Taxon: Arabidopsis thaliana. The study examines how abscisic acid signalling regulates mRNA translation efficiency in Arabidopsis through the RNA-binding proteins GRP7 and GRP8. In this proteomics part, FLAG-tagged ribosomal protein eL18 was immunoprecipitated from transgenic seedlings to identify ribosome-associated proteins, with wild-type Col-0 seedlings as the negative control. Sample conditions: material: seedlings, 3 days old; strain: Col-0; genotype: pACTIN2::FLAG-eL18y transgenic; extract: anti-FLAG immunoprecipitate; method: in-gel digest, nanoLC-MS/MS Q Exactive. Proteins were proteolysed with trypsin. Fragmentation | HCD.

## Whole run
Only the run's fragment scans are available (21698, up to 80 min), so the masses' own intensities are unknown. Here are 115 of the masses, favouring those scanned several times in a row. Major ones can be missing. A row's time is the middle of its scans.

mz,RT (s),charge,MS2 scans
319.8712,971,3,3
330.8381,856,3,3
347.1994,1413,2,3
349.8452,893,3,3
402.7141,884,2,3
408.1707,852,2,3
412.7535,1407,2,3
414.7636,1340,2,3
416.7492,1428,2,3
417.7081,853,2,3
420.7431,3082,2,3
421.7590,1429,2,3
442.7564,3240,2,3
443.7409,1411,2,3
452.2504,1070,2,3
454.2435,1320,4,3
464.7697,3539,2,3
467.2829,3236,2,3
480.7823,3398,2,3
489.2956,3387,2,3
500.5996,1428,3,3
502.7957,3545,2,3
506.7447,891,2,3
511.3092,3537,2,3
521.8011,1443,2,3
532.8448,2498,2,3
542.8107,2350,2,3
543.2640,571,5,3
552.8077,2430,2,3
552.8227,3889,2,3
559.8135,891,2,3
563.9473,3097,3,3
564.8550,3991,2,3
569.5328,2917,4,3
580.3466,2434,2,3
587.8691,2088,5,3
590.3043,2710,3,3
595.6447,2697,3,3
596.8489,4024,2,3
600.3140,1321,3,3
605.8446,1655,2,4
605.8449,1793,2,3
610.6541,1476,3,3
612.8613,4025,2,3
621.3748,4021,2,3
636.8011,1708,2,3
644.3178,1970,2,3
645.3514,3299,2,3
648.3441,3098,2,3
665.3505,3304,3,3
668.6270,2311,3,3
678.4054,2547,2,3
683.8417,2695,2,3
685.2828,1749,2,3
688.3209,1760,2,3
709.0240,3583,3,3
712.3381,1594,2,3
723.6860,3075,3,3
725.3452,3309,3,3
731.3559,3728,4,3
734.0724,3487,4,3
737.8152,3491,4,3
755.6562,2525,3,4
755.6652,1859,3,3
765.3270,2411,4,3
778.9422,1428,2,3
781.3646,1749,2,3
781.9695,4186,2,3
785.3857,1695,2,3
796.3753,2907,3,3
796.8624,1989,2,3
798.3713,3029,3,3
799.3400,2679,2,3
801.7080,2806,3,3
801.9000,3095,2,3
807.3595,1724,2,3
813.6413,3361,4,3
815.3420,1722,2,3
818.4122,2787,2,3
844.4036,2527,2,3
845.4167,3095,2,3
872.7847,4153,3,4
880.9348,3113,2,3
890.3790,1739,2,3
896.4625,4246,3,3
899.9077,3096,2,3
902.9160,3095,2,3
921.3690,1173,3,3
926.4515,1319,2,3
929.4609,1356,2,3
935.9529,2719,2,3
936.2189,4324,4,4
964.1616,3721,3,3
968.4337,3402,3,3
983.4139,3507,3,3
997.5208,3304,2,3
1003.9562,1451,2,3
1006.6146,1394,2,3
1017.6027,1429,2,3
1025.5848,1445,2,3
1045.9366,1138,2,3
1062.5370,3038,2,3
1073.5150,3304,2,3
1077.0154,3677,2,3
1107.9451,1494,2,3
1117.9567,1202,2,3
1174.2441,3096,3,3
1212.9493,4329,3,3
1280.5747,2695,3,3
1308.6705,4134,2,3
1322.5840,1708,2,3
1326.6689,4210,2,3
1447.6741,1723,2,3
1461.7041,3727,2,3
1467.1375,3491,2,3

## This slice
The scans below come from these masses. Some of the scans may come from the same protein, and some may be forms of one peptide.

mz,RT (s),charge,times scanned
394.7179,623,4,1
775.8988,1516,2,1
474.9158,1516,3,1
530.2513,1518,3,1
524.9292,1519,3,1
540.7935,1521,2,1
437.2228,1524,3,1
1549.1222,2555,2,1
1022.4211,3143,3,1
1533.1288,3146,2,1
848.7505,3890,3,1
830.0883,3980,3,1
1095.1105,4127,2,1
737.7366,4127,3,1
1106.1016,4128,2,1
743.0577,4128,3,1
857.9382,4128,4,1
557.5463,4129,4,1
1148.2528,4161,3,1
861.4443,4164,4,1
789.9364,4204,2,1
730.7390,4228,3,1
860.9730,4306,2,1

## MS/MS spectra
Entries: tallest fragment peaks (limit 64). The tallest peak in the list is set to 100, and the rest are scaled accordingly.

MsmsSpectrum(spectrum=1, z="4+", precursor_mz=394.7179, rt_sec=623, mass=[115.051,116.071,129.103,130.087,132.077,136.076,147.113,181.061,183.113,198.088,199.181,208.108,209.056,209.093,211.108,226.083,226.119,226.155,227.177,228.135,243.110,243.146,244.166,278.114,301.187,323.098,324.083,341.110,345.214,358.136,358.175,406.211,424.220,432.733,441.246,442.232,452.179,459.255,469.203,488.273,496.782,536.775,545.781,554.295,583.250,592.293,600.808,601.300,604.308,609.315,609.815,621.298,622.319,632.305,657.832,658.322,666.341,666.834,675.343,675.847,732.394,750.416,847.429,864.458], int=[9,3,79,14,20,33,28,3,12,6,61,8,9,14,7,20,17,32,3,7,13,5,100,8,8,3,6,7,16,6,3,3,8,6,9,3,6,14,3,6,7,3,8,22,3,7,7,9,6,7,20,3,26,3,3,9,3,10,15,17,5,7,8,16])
Peaks accounted for: 129.103 [y1-H2O], 130.087 [y1-NH3], 136.076 [Y immonium], 147.113 [y1], 199.181 [a2], 226.155 [y2-H2O], 227.177 [b2], 228.135 [int IN], 243.110 [int NQ], 243.146 [int KN], 244.166 [y2], 278.114 [int YN], 345.214 [y3], 358.136 [int NQD], 358.175 [int DKN], 406.211 [int NKY], 424.220 [y7-NH3++], 432.733 [y7++], 441.246 [y4-H2O], 442.232 [y4-NH3], 459.255 [y4], 496.782 [y8++], 545.781 [y9-NH3++], 554.295 [y9++], 604.308 [y5-H2O], 609.315 [y10-H2O++], 609.815 [y10-NH3++], 622.319 [y5], 666.341 [y11-H2O++], 666.834 [y11-NH3++], 675.343 [y11++], 675.847 [y11++ M+1], 750.416 [y6], 847.429 [y7-NH3], 864.458 [y7]
Interpretation: LINQDKNKYNTPK
Assignment confidence: very high
Competing matches: none close
Protein: Large ribosomal subunit protein uL18z (RPL5A, Q8LBI1) (or a close relative)

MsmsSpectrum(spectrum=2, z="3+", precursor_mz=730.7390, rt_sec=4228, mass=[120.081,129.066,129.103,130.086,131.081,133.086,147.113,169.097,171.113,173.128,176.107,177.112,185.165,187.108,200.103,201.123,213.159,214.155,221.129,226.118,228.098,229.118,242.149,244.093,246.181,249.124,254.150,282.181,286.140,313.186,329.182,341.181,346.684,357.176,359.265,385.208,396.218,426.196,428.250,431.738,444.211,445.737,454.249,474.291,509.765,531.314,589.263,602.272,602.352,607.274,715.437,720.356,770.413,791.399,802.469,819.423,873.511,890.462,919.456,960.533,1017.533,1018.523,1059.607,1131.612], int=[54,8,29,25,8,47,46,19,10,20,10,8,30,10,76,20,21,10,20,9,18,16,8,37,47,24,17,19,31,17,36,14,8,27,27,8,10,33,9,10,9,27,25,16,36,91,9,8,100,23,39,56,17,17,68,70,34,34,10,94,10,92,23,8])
Peaks accounted for: 120.081 [F immonium], 129.066 [int AG], 129.103 [y1-H2O], 130.086 [y1-NH3], 147.113 [y1], 169.097 [int VS-H2O], 171.113 [int VA], 173.128 [int SI-CO], 185.165 [int IV-CO], 187.108 [int VS], 200.103 [int AQ], 201.123 [int SI], 213.159 [int IV], 214.155 [int QI-CO], 221.129 [a2], 229.118 [int DI], 242.149 [int QI], 244.093 [int AGD], 246.181 [y2], 249.124 [b2], 286.140 [int GDI], 313.186 [int AQI], 329.182 [int SIAG], 357.176 [int IAGD], 359.265 [y3], 385.208 [int GDIV], 428.250 [y9-H2O++], 445.737 [b8++], 474.291 [y4], 509.765 [b9++], 531.314 [y5], 589.263 [b5-H2O], 602.352 [y6], 607.274 [b5], 715.437 [y7], 720.356 [b6], 802.469 [y8], 819.423 [b7], 873.511 [y9], 890.462 [b8], 960.533 [y10], 1018.523 [b9], 1059.607 [y11], 1131.612 [b10]
Interpretation: FTN(+0.98)KDIVAQIVSASIAGDIVK
Assignment confidence: high
Competing matches: none close
Protein: Large ribosomal subunit protein uL18z (RPL5A, Q8LBI1) (or a close relative)

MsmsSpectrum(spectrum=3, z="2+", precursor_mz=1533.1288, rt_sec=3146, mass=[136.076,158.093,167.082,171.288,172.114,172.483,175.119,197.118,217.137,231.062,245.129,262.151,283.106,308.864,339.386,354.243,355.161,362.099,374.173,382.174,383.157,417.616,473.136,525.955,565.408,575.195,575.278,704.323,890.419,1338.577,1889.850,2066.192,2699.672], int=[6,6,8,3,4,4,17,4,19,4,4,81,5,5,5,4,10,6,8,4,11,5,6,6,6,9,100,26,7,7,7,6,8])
Peaks accounted for: 136.076 [Y immonium], 158.093 [y1-NH3], 175.119 [y1], 217.137 [a2], 231.062 [int DD], 245.129 [b2], 262.151 [y2], 362.099 [int MDD], 374.173 [b3], 575.278 [y5], 704.323 [y6], 890.419 [y8], 1338.577 [y12]
Interpretation: MLEMDDEYEGNVEATGEDFSVEPTDSR
Assignment confidence: high
Competing matches: none close
Protein: Large ribosomal subunit protein uL18z (RPL5A, Q8LBI1) (or a close relative)

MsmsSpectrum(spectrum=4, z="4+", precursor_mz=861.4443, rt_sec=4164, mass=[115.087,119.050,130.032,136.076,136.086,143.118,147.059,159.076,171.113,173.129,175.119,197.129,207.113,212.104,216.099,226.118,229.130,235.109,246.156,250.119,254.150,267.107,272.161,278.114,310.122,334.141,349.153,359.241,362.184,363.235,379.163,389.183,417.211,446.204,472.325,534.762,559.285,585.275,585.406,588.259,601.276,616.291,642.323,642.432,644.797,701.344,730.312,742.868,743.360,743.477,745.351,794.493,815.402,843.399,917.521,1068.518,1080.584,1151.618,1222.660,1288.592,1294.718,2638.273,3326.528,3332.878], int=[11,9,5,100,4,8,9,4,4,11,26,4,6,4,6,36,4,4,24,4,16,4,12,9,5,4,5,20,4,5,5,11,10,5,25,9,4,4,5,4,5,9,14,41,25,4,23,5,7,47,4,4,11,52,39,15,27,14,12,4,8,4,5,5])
Peaks accounted for: 136.076 [Y immonium], 143.118 [int GL-CO], 159.076 [b2], 171.113 [int GL], 175.119 [y1], 207.113 [int AY-CO], 212.104 [b3-H2O], 216.099 [int TN], 226.118 [int PQ], 229.130 [y2-NH3], 235.109 [int AY], 246.156 [y2], 250.119 [int NY-CO], 254.150 [int GLT-H2O], 267.107 [int HE], 272.161 [int GLT], 278.114 [int NY], 349.153 [int QYG], 359.241 [y3], 363.235 [y7-H2O++], 379.163 [int TNY], 389.183 [int PQY], 446.204 [b5-H2O], 472.325 [y4], 534.762 [b10++], 559.285 [int PQYGL], 585.406 [y5], 601.276 [b6], 616.291 [b11++], 642.432 [y6], 644.797 [b12++], 701.344 [b13++], 730.312 [b7], 742.868 [b14-H2O++], 743.360 [b14-NH3++], 743.477 [y7], 815.402 [a8], 843.399 [b8], 917.521 [y8], 1068.518 [b10], 1080.584 [y9], 1151.618 [y10], 1222.660 [y11], 1288.592 [b12]
Interpretation: ASAYAHELPQYGLTVGLTNYAAAYC(+71.04)TGLLLAR
Assignment confidence: high
Competing matches: none close
Protein: Large ribosomal subunit protein uL18z (RPL5A, Q8LBI1) (or a close relative)

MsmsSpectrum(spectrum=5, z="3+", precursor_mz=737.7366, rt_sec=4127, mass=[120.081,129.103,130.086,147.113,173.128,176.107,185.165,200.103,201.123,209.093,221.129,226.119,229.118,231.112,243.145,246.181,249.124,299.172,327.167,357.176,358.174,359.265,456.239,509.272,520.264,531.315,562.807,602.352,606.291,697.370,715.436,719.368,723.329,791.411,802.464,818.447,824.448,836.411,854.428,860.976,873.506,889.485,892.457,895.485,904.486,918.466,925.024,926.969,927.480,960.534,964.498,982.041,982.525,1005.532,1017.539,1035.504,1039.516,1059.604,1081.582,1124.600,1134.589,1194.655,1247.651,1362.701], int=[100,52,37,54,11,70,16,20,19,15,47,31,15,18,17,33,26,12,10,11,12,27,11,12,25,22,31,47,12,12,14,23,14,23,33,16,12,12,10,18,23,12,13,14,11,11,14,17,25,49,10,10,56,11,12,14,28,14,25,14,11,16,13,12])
Peaks accounted for: none
Interpretation: none found

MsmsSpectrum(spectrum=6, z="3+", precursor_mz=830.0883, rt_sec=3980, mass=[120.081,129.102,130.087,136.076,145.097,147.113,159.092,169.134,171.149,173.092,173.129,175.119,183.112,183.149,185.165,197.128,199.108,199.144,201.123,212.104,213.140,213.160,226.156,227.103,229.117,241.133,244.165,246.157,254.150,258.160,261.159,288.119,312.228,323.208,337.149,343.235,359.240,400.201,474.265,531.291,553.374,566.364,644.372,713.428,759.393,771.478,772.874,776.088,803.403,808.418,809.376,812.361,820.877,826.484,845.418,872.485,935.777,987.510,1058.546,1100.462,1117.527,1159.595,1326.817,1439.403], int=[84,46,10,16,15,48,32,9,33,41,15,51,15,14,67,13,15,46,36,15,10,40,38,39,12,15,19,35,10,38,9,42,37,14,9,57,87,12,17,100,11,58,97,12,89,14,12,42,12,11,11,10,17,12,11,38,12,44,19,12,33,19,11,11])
Peaks accounted for: 136.076 [Y immonium], 145.097 [int TA-CO], 173.092 [int TA], 173.129 [int VT-CO], 175.119 [y1], 183.112 [int VT-H2O], 185.165 [a2], 201.123 [int VT], 212.104 [int PN], 213.160 [b2], 229.117 [int DL], 246.157 [y2], 288.119 [int TAD], 323.208 [b4-H2O], 359.240 [y3], 474.265 [y4], 531.291 [y5], 644.372 [y6], 759.393 [y7], 872.485 [y8], 987.510 [y9], 1058.546 [y10], 1159.595 [y11]
Interpretation: VLAGPNYESEGLVTADLDLGDIAR
Assignment confidence: very high
Competing matches: none close
Protein: Nitrilase 3 (NIT3, P46010)

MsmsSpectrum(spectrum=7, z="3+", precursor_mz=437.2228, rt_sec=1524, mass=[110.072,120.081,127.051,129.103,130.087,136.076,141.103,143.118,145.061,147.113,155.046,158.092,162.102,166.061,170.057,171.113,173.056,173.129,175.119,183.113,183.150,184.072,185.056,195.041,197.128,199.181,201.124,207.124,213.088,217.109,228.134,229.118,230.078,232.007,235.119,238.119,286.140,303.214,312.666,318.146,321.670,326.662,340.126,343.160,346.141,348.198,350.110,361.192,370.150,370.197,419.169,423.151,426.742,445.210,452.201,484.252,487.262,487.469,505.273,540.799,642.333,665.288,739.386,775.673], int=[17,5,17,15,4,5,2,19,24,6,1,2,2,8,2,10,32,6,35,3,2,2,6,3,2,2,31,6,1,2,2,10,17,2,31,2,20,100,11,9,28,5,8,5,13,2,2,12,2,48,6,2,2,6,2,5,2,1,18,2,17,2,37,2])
Peaks accounted for: 110.072 [H immonium], 143.118 [int GL-CO], 145.061 [a2], 155.046 [b2-H2O], 158.092 [y1-NH3], 171.113 [int GL], 173.056 [b2], 175.119 [y1], 201.124 [int LD-CO], 207.124 [int PH-CO], 228.134 [int GGL], 229.118 [int LD], 230.078 [b3], 235.119 [int PH], 286.140 [int GLD], 303.214 [y2], 312.666 [y5-H2O++], 321.670 [y5++], 340.126 [int HSD], 343.160 [b4], 361.192 [y6-H2O++], 370.197 [y6++], 426.742 [y7++], 484.252 [y8++], 487.262 [y4-H2O], 505.273 [y4], 540.799 [y9++], 642.333 [y5], 739.386 [y6]
Interpretation: DGGLDIPHSDKR
Assignment confidence: very high
Competing matches: none close
Protein: Large ribosomal subunit protein uL18z (RPL5A, Q8LBI1) (or a close relative)

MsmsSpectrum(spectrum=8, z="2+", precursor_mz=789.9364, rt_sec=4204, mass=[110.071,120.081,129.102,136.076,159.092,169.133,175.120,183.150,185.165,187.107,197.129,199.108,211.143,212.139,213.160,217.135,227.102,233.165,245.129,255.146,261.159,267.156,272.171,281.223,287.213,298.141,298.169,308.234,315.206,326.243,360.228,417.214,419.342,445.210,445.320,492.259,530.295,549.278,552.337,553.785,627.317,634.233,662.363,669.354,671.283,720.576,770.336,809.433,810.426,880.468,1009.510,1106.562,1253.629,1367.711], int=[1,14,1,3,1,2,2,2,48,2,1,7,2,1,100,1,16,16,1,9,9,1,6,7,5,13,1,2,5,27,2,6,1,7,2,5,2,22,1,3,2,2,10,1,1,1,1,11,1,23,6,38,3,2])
Peaks accounted for: 120.081 [F immonium], 136.076 [Y immonium], 175.120 [y1], 185.165 [a2], 199.108 [int PE-CO], 213.160 [b2], 217.135 [int FP-CO], 227.102 [int PE], 233.165 [int LF-CO], 245.129 [int FP], 255.146 [y2-NH3], 261.159 [int LF], 272.171 [y2], 298.141 [int PEA], 308.234 [b3-H2O], 326.243 [b3], 360.228 [int VLF], 445.210 [int FPEA], 492.259 [y4], 549.278 [y5], 553.785 [y10++], 627.317 [y11++], 662.363 [y6], 809.433 [y7], 880.468 [y8], 1009.510 [y9], 1106.562 [y10], 1253.629 [y11]
Interpretation: LVLFPEAFIGGYPR
Assignment confidence: very high
Competing matches: none close
Protein: Nitrilase 3 (NIT3, P46010)

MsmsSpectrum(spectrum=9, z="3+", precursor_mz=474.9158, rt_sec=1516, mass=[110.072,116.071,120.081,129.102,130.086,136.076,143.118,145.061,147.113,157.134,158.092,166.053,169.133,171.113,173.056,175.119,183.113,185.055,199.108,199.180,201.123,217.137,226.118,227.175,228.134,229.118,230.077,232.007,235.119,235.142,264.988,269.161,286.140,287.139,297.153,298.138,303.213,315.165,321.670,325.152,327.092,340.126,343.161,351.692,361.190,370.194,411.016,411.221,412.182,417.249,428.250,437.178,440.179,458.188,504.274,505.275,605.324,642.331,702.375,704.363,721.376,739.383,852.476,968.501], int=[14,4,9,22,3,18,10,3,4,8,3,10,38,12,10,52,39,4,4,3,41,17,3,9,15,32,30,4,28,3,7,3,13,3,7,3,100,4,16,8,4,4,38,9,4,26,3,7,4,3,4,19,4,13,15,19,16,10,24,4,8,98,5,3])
Against scan 7, this peptide measures about 113.08 Da heavier. Recurring here: scan 7's y1, y2, y4, y5, y5++, y6 and y6++. Shifted by that mass: that scan's b2 to 286.140 (b3 here), b3 to 343.161 (b4 here).
Peaks accounted for: 110.072 [H immonium], 143.118 [int GL-CO], 145.061 [int DG-CO], 158.092 [y1-NH3], 171.113 [int GL], 173.056 [int DG], 175.119 [y1], 201.123 [a2], 228.134 [int GGL], 229.118 [b2], 230.077 [int DGG], 235.119 [int PH], 286.140 [b3], 303.213 [y2], 315.165 [a4], 321.670 [y5++], 325.152 [b4-H2O], 340.126 [int HSD], 343.161 [b4], 361.190 [y6-H2O++], 370.194 [y6++], 437.178 [int PHSD], 505.275 [y4], 642.331 [y5], 721.376 [y6-H2O], 739.383 [y6], 852.476 [y7]
Interpretation: LDGGLDIPHSDKR
Assignment confidence: very high
Competing matches: none close
Protein: Large ribosomal subunit protein uL18z (RPL5A, Q8LBI1) (or a close relative)

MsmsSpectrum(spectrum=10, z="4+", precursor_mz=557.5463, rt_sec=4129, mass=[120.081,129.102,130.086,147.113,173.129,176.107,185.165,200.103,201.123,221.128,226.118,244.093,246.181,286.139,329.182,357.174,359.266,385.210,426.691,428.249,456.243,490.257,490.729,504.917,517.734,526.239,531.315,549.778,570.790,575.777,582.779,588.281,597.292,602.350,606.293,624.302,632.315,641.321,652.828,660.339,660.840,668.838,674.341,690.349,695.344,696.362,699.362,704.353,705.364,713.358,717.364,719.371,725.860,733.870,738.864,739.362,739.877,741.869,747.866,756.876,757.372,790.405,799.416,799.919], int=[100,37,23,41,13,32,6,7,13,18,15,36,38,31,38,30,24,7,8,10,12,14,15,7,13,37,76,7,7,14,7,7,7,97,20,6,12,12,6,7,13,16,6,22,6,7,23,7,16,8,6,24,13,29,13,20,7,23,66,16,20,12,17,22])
Peaks accounted for: none
Interpretation: no peptide assigned

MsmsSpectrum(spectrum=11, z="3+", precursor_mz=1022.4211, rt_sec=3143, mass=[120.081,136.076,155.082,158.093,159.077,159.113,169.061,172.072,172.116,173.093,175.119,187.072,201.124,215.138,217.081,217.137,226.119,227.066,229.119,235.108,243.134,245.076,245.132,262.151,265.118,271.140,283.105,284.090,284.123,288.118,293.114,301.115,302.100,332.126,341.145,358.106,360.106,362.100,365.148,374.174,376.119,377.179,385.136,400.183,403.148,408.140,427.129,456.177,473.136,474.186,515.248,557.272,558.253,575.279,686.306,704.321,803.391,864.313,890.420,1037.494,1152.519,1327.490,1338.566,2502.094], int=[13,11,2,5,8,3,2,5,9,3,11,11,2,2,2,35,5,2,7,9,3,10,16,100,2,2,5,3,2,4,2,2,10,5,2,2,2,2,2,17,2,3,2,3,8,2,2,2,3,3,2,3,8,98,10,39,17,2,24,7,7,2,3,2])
Same neutral mass as scan 3, at another charge and at about the same time. Shared peaks include that scan's b2, b3, y1, y2, y5, y6 and y8.
Peaks accounted for: 120.081 [F immonium], 136.076 [Y immonium], 155.082 [int AT-H2O], 158.093 [y1-NH3], 159.077 [int TG], 169.061 [int EG-H2O], 172.072 [int GN], 173.093 [int AT], 175.119 [y1], 187.072 [int EG], 201.124 [int VE-CO], 215.138 [int LE-CO], 217.081 [int TD], 217.137 [a2], 227.066 [int DE-H2O], 229.119 [int VE], 235.108 [int FS], 243.134 [int LE], 245.076 [int DE], 245.132 [b2], 262.151 [y2], 265.118 [int EY-CO], 271.140 [int GNV], 283.105 [int EGN-H2O], 284.090 [int GED-H2O], 288.118 [int TGE], 293.114 [int EY], 301.115 [int EGN], 302.100 [int GED], 358.106 [int EMD-H2O], 360.106 [int DDE], 362.100 [int MDD], 374.174 [b3], 376.119 [int EMD], 377.179 [y3], 400.183 [int EGNV], 403.148 [int TGED], 408.140 [int DEY], 557.272 [y5-H2O], 558.253 [y5-NH3], 575.279 [y5], 686.306 [y6-H2O], 704.321 [y6], 803.391 [y7], 864.313 [b7], 890.420 [y8], 1037.494 [y9], 1152.519 [y10], 1327.490 [b11]
Interpretation: MLEMDDEYEGNVEATGEDFSVEPTDSR
Assignment confidence: very high
Competing matches: none close
Protein: Large ribosomal subunit protein uL18z (RPL5A, Q8LBI1) (or a close relative)

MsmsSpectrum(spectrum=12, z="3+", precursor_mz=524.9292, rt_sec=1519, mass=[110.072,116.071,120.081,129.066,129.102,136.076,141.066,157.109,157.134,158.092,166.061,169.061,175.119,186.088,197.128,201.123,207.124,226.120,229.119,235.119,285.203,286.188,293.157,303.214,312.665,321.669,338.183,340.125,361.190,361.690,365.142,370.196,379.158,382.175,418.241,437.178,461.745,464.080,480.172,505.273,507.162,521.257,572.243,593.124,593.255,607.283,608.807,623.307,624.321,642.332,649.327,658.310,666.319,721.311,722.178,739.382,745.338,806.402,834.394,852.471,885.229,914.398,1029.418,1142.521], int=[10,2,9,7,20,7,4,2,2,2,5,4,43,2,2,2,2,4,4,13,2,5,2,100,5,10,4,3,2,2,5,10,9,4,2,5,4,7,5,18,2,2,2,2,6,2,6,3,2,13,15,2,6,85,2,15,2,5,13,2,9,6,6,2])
Compared with scan 9, this peptide measures about 150.04 Da heavier. Shared peaks include that scan's y1, y2, y4, y5, y5++, y6, y6++ and y7. Moved by the same mass: that scan's b2 to 379.158 (b4 here).
Peaks accounted for: 110.072 [H immonium], 129.066 [b2], 157.109 [y1-H2O], 158.092 [y1-NH3], 175.119 [y1], 201.123 [int LD-CO], 207.124 [int PH-CO], 229.119 [int LD], 235.119 [int PH], 285.203 [y2-H2O], 286.188 [y2-NH3], 303.214 [y2], 312.665 [y5-H2O++], 321.669 [y5++], 340.125 [int HSD], 361.190 [y6-H2O++], 365.142 [int LD(+21.98)GG], 370.196 [y6++], 379.158 [b4], 418.241 [y3], 437.178 [int PHSD], 505.273 [y4], 624.321 [y5-H2O], 642.332 [y5], 666.319 [y12++], 721.311 [b8], 739.382 [y6], 806.402 [a9], 834.394 [b9], 852.471 [y7]
Interpretation: GALDGGLDIPHSDKR with a sodium ion in place of a proton (+21.982 Da); the site is not settled
Assignment confidence: high
Competing matches: none close
Protein: Large ribosomal subunit protein uL18z (RPL5A, Q8LBI1) (or a close relative)

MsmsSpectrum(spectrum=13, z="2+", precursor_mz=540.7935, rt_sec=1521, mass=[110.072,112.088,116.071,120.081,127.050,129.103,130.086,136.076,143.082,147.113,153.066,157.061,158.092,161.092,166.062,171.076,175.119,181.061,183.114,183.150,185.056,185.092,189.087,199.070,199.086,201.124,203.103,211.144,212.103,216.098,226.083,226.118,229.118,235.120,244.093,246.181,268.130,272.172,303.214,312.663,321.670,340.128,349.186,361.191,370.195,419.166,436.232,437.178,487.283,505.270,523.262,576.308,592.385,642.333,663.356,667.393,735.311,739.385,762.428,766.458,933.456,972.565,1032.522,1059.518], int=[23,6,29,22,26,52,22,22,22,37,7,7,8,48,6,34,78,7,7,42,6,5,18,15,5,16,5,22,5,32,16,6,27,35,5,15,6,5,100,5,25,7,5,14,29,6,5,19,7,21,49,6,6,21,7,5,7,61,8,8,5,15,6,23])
Relative to scan 7, the neutral mass is about 229.07 Da lighter. Shared peaks include that scan's y1, y2, y4, y5, y5++, y6 and y6++.
Peaks accounted for: 110.072 [H immonium], 112.088 [R-NH3 immonium], 158.092 [y1-NH3], 175.119 [y1], 201.124 [a2], 229.118 [b2], 303.214 [y2], 312.663 [y5-H2O++], 321.670 [y5++], 340.128 [int HSD], 361.191 [y6-H2O++], 370.195 [y6++], 437.178 [int PHSD], 505.270 [y4], 576.308 [b5], 642.333 [y5], 739.385 [y6]
Interpretation: LDIPHSDKR
Assignment confidence: very high
Competing matches: none close
Protein: Large ribosomal subunit protein uL18z (RPL5A, Q8LBI1) (or a close relative)

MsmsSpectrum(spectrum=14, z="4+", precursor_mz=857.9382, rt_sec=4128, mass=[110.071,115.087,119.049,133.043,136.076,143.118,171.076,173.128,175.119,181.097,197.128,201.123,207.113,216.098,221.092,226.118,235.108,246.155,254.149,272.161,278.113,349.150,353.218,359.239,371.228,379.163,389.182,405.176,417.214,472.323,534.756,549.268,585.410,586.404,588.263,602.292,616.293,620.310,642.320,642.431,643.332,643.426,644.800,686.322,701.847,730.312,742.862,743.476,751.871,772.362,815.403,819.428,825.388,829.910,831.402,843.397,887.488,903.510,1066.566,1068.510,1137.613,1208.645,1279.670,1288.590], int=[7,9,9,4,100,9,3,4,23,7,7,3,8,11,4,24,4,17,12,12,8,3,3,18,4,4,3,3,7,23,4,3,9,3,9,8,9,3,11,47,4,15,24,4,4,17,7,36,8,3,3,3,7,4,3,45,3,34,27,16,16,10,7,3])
Compared with scan 4, the neutral mass is about 14.02 Da lighter. The peaks in common include scan 4's b12++, y1, y2, y3, y4, y5, y6 and y7. Moved by the same mass: that scan's y8 to 903.510, y9 to 1066.566, y10 to 1137.613, y11 to 1208.645.
Peaks accounted for: 110.071 [H immonium], 133.043 [C(cam) immonium], 136.076 [Y immonium], 173.128 [int TV-CO], 175.119 [y1], 201.123 [int TV], 207.113 [int AY-CO], 216.098 [int TN], 221.092 [int YG], 226.118 [int PQ], 235.108 [int AY], 246.155 [y2], 254.149 [int GLT-H2O], 272.161 [int GLT], 278.113 [int NY], 349.150 [int QYG], 359.239 [y3], 371.228 [int GLTV], 379.163 [int TNY], 389.182 [int PQY], 472.323 [y4], 534.756 [b10++], 585.410 [y5], 616.293 [b11++], 642.431 [y6], 644.800 [b12++], 730.312 [b7], 742.862 [b14-H2O++], 743.476 [y7], 751.871 [b14++], 815.403 [a8], 825.388 [b8-H2O], 829.910 [b16++], 843.397 [b8], 903.510 [y8], 1066.566 [y9], 1068.510 [b10], 1137.613 [y10], 1208.645 [y11], 1279.670 [y12], 1288.590 [b12]
Interpretation: ASAYAHELPQYGLTVGLTNYAAAYC(+57.02)TGLLLAR
Assignment confidence: very high
Competing matches: none close
Protein: Large ribosomal subunit protein uL18z (RPL5A, Q8LBI1) (or a close relative)

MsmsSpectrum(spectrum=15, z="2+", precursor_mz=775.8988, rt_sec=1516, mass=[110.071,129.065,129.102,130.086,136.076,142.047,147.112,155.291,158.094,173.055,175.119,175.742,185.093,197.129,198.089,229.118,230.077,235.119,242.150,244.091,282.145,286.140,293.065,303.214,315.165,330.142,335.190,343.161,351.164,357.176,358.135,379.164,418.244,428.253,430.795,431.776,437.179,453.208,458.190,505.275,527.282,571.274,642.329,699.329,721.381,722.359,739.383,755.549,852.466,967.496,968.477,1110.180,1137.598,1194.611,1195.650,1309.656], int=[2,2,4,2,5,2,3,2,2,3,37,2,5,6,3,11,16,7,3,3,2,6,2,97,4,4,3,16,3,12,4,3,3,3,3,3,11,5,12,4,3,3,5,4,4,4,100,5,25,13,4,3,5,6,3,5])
Relative to scan 12, the neutral mass is about 21.98 Da lighter. Shared peaks include scan 12's b2, y1, y2, y3, y4, y5, y6 and y7. Moved by the same mass: scan 12's b4 to 357.176, b8 to 699.329.
Peaks accounted for: 110.071 [H immonium], 129.065 [b2], 158.094 [y1-NH3], 173.055 [int DG], 175.119 [y1], 229.118 [int LD], 230.077 [int DGG], 235.119 [int PH], 242.150 [b3], 286.140 [int LDG], 303.214 [y2], 343.161 [int LDGG], 357.176 [b4], 418.244 [y3], 437.179 [int PHSD], 453.208 [b6-H2O], 505.275 [y4], 642.329 [y5], 699.329 [b8], 721.381 [y6-H2O], 722.359 [y6-NH3], 739.383 [y6], 852.466 [y7], 967.496 [y8], 1137.598 [y10], 1194.611 [y11], 1309.656 [y12]
Interpretation: GALDGGLDIPHSDKR
Assignment confidence: very high
Competing matches: none close
Protein: Large ribosomal subunit protein uL18z (RPL5A, Q8LBI1) (or a close relative)

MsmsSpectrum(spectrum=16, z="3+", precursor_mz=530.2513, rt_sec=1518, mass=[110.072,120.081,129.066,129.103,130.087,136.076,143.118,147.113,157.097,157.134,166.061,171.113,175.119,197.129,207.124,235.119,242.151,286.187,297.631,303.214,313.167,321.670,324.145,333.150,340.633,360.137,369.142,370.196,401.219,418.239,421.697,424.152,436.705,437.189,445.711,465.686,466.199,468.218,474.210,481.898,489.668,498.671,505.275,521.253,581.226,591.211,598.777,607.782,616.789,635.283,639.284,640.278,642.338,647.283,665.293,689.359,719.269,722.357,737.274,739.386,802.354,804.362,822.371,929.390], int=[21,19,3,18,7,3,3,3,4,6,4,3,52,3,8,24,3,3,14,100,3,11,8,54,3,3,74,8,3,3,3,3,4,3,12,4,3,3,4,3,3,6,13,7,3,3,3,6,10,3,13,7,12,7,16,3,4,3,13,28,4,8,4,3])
Against scan 15, the neutral mass is about 37.95 Da heavier. Shared peaks include scan 15's b2, b3, y1, y2, y3, y4, y5 and y6. Shifted by that mass: that scan's b8 to 737.274.
Peaks accounted for: 110.072 [H immonium], 129.066 [b2], 143.118 [int GL-CO], 171.113 [int GL], 175.119 [y1], 207.124 [int PH-CO], 235.119 [int PH], 242.151 [b3], 286.187 [y2-NH3], 303.214 [y2], 321.670 [y5++], 370.196 [y6++], 401.219 [y3-NH3], 418.239 [y3], 468.218 [int HSDK], 505.275 [y4], 607.782 [y11-H2O++], 616.789 [y11++], 642.338 [y5], 665.293 [y12-H2O++], 719.269 [b8-H2O], 722.357 [y6-NH3], 737.274 [b8], 739.386 [y6]
Interpretation: GALDGGLDIPHSDKR with a calcium ion in place of two protons (+37.947 Da); the site is not settled
Assignment confidence: high
Competing matches: none close
Protein: Large ribosomal subunit protein uL18z (RPL5A, Q8LBI1) (or a close relative)

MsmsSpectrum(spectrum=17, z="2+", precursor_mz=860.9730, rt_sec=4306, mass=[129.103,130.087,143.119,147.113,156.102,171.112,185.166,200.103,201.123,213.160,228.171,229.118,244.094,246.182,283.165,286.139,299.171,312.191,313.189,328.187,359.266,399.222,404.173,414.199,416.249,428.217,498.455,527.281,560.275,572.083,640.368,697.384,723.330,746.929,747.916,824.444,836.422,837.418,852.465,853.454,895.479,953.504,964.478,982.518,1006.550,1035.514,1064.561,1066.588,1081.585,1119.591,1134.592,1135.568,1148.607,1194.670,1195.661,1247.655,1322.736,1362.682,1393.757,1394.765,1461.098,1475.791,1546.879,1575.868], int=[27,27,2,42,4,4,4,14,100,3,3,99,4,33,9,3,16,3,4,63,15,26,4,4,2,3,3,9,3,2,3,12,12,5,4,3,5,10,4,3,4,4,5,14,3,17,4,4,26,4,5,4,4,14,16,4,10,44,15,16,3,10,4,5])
Peaks accounted for: none
Interpretation: unknown

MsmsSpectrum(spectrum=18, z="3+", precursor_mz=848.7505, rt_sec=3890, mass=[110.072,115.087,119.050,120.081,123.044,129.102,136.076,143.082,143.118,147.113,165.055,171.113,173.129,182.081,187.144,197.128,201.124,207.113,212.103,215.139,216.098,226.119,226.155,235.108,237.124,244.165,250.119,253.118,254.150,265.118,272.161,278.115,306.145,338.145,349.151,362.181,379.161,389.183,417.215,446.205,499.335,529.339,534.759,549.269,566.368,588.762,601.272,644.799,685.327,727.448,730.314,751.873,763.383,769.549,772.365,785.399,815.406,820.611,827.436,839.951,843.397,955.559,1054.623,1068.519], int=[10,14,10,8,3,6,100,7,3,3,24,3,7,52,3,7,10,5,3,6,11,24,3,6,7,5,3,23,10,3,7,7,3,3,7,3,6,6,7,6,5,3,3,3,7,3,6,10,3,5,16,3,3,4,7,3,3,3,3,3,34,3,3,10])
Compared with scan 14, the neutral mass is about 884.49 Da lighter. Recurring here: scan 14's b7, b8, b10, b10++, b12++ and b14++. Moved by the same mass: scan 14's y10 to 253.118 (y2 here).
Peaks accounted for: 110.072 [H immonium], 115.087 [int AA-CO], 136.076 [Y immonium], 143.082 [int AA], 143.118 [int GL-CO], 171.113 [int GL], 173.129 [int TV-CO], 182.081 [y1], 187.144 [int LT-CO], 197.128 [int LT-H2O], 201.124 [int TV], 212.103 [b3-H2O], 215.139 [int LT], 216.098 [int TN], 226.119 [int PQ], 235.108 [y2-H2O], 250.119 [int NY-CO], 253.118 [y2], 254.150 [int GLT-H2O], 272.161 [int GLT], 278.115 [int NY], 306.145 [y3-H2O], 338.145 [int AHE], 349.151 [int QYG], 379.161 [int TNY], 389.183 [int PQY], 446.205 [b5-H2O], 534.759 [b10++], 601.272 [b6], 644.799 [b12++], 730.314 [b7], 751.873 [b14++], 815.406 [a8], 843.397 [b8], 1068.519 [b10]
Interpretation: ASAYAHELPQYGLTVGLTNYAAAY
Assignment confidence: high
Competing matches: none close
Protein: Large ribosomal subunit protein uL18z (RPL5A, Q8LBI1) (or a close relative)

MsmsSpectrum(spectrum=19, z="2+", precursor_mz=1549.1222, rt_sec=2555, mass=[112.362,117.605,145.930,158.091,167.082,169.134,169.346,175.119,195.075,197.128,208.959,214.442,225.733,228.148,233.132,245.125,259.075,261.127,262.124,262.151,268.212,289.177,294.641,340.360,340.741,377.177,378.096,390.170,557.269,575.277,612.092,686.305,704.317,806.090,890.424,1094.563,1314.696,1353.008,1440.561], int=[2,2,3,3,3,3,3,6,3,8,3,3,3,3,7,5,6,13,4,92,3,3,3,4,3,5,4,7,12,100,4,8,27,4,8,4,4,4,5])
Compared with scan 3, the neutral mass is about 31.99 Da heavier. Shared peaks include scan 3's y1, y2, y5, y6 and y8.
Peaks accounted for: 158.091 [y1-NH3], 175.119 [y1], 197.128 [b2-CH4SO], 233.132 [a2], 245.125 [y2-NH3], 261.127 [b2], 262.151 [y2], 377.177 [y3], 378.096 [int M(+15.99)DD], 390.170 [b3], 557.269 [y5-H2O], 575.277 [y5], 686.305 [y6-H2O], 704.317 [y6], 890.424 [y8]
Interpretation: M(+15.99)LEM(+15.99)DDEYEGNVEATGEDFSVEPTDSR
Assignment confidence: high
Competing matches: none close
Protein: Large ribosomal subunit protein uL18z (RPL5A, Q8LBI1) (or a close relative)

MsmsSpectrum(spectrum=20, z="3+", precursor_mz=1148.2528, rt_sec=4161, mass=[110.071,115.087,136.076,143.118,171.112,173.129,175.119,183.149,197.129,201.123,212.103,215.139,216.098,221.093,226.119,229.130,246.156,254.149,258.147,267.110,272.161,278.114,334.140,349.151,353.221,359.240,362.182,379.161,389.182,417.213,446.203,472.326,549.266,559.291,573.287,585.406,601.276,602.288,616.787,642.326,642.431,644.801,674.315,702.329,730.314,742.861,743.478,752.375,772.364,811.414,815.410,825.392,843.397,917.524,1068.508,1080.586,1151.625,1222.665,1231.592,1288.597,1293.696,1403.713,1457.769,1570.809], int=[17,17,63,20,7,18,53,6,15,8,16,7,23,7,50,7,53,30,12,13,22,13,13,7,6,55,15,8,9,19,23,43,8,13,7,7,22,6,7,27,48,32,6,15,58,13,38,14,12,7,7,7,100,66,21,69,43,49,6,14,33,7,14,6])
The same neutral mass as scan 4, at another charge and at about the same time. The peaks in common include that scan's y4, y5, y6, y7, y8, y9, y10 and y11.
Peaks accounted for: 110.071 [H immonium], 136.076 [Y immonium], 143.118 [int GL-CO], 171.112 [int GL], 173.129 [int TV-CO], 175.119 [y1], 197.129 [int LT-H2O], 201.123 [int TV], 212.103 [b3-H2O], 215.139 [int LT], 216.098 [int TN], 221.093 [int YG], 226.119 [int PQ], 229.130 [y2-NH3], 246.156 [y2], 254.149 [int GLT-H2O], 258.147 [int TVG], 267.110 [int HE], 272.161 [int GLT], 278.114 [int NY], 349.151 [int QYG], 359.240 [y3], 379.161 [int TNY], 389.182 [int PQY], 446.203 [b5-H2O], 472.326 [y4], 559.291 [int PQYGL], 585.406 [y5], 601.276 [b6], 642.431 [y6], 644.801 [b12++], 730.314 [b7], 742.861 [b14-H2O++], 743.478 [y7], 815.410 [a8], 825.392 [b8-H2O], 843.397 [b8], 917.524 [y8], 1068.508 [b10], 1080.586 [y9], 1151.625 [y10], 1222.665 [y11], 1231.592 [b11], 1288.597 [b12], 1293.696 [y12], 1570.809 [y14]
Interpretation: ASAYAHELPQYGLTVGLTNYAAAYC(+71.04)TGLLLAR
Assignment confidence: high
Competing matches: none close
Protein: Large ribosomal subunit protein uL18z (RPL5A, Q8LBI1) (or a close relative)

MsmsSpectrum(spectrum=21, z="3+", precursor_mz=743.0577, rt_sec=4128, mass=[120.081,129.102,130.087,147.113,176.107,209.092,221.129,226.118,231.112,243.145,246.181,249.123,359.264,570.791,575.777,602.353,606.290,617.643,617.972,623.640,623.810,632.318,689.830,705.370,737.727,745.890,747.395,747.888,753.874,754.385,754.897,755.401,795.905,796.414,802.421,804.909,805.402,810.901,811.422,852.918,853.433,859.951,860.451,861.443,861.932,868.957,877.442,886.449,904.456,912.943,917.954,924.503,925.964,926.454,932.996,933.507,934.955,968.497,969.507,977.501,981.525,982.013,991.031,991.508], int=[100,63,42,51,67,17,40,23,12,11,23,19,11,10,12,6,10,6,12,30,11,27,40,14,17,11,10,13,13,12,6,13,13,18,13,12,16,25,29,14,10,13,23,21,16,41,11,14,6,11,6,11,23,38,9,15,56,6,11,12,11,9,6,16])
Peaks accounted for: none
Interpretation: none found

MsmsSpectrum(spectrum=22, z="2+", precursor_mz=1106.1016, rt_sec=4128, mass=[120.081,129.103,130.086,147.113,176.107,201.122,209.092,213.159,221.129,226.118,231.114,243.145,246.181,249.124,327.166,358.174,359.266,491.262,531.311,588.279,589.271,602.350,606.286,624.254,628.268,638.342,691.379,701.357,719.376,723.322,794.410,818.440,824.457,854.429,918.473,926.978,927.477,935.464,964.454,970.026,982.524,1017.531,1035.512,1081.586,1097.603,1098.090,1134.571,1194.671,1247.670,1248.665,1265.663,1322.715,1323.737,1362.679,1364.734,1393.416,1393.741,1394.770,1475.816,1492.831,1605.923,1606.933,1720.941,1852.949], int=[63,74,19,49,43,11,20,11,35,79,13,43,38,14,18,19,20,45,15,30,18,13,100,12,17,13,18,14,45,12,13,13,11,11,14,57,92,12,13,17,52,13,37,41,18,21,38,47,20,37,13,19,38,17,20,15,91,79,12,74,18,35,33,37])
Peaks accounted for: none
Interpretation: none found

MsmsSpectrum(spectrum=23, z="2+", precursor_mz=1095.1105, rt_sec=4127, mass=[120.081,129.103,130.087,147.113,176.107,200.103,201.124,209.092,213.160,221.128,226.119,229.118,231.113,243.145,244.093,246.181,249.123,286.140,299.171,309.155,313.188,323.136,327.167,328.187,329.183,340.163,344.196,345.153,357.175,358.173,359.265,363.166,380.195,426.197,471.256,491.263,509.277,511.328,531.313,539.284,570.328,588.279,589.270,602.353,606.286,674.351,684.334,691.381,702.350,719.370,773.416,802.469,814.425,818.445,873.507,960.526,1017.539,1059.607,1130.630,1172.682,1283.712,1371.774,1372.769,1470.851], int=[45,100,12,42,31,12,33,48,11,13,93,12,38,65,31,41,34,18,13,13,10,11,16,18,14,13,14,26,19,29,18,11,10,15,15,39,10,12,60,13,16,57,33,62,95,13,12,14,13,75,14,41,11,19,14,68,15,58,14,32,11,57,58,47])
Against scan 2, the neutral mass is about 0.99 Da lighter. Recurring here: scan 2's y2, y3, y5, y6, y8, y9, y10 and y11. Shifted by that mass: scan 2's b5 to 606.286, b6 to 719.370, b7 to 818.445, b9 to 1017.539, b10 to 1130.630.
Peaks accounted for: 120.081 [F immonium], 129.103 [y1-H2O], 130.087 [y1-NH3], 147.113 [y1], 200.103 [int AQ], 201.124 [int SI], 213.160 [int IV], 221.128 [a2], 229.118 [int DI], 231.113 [b2-H2O], 243.145 [int NK], 244.093 [int AGD], 246.181 [y2], 249.123 [b2], 286.140 [int GDI], 299.171 [int VAQ], 313.188 [int AQI], 328.187 [int DIV], 329.183 [int SIAG], 345.153 [b3-H2O], 357.175 [int IAGD], 358.173 [int NKD], 359.265 [y3], 363.166 [b3], 471.256 [int NKDI], 491.263 [b4], 531.313 [y5], 588.279 [b5-H2O], 589.270 [b5-NH3], 602.353 [y6], 606.286 [b5], 691.381 [a6], 702.350 [b6-NH3], 719.370 [b6], 802.469 [y8], 818.445 [b7], 873.507 [y9], 960.526 [y10], 1017.539 [b9], 1059.607 [y11], 1130.630 [b10], 1172.682 [y12], 1283.712 [y13-NH3], 1371.774 [y14], 1372.769 [y14 M+1], 1470.851 [y15]
Interpretation: FTNKDIVAQIVSASIAGDIVK
Assignment confidence: very high
Competing matches: none close
Protein: Large ribosomal subunit protein uL18z (RPL5A, Q8LBI1) (or a close relative)

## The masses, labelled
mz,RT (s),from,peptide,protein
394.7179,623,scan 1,LINQDKNKYNTPK,RPL5A (or a close relative)
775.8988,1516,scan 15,GALDGGLDIPHSDKR,RPL5A (or a close relative)
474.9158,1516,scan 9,LDGGLDIPHSDKR,RPL5A (or a close relative)
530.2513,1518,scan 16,"GALDGGLDIPHSDKR and a calcium ion in place of two protons (+37.947 Da), position not fixed by the fragments",RPL5A (or a close relative)
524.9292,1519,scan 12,"GALDGGLDIPHSDKR plus a sodium ion in place of a proton (+21.982 Da), site not determined",RPL5A (or a close relative)
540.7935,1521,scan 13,LDIPHSDKR,RPL5A (or a close relative)
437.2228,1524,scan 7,DGGLDIPHSDKR,RPL5A (or a close relative)
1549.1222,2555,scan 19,M(+15.99)LEM(+15.99)DDEYEGNVEATGEDFSVEPTDSR,RPL5A (or a close relative)
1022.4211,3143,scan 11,MLEMDDEYEGNVEATGEDFSVEPTDSR,RPL5A (or a close relative)
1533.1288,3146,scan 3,MLEMDDEYEGNVEATGEDFSVEPTDSR,RPL5A (or a close relative)
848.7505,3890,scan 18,ASAYAHELPQYGLTVGLTNYAAAY,RPL5A (or a close relative)
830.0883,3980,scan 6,VLAGPNYESEGLVTADLDLGDIAR,NIT3
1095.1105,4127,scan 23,FTNKDIVAQIVSASIAGDIVK,RPL5A (or a close relative)
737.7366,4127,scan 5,not assigned,-
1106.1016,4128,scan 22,not assigned,-
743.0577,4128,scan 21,not assigned,-
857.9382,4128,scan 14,ASAYAHELPQYGLTVGLTNYAAAYC(+57.02)TGLLLAR,RPL5A (or a close relative)
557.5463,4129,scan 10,not assigned,-
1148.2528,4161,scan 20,ASAYAHELPQYGLTVGLTNYAAAYC(+71.04)TGLLLAR,RPL5A (or a close relative)
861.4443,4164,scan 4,ASAYAHELPQYGLTVGLTNYAAAYC(+71.04)TGLLLAR,RPL5A (or a close relative)
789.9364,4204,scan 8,LVLFPEAFIGGYPR,NIT3
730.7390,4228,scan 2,FTN(+0.98)KDIVAQIVSASIAGDIVK,RPL5A (or a close relative)
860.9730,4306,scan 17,not assigned,-

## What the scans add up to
- Scans 1, 2, 3, 4, 7, 9, 11, 12, 13, 14, 15, 16, 18, 19, 20 and 23: 9 peptides of Large ribosomal subunit protein uL18z (RPL5A, Q8LBI1). These scans cover residues 36-48, 55-107, 112-138 and 164-178 of its 301 residues. Each could also come from a close relative.
- Scans 6 and 8: 2 peptides of Nitrilase 3 (NIT3, P46010). These scans cover residues 60-73 and 279-302 of its 346 residues.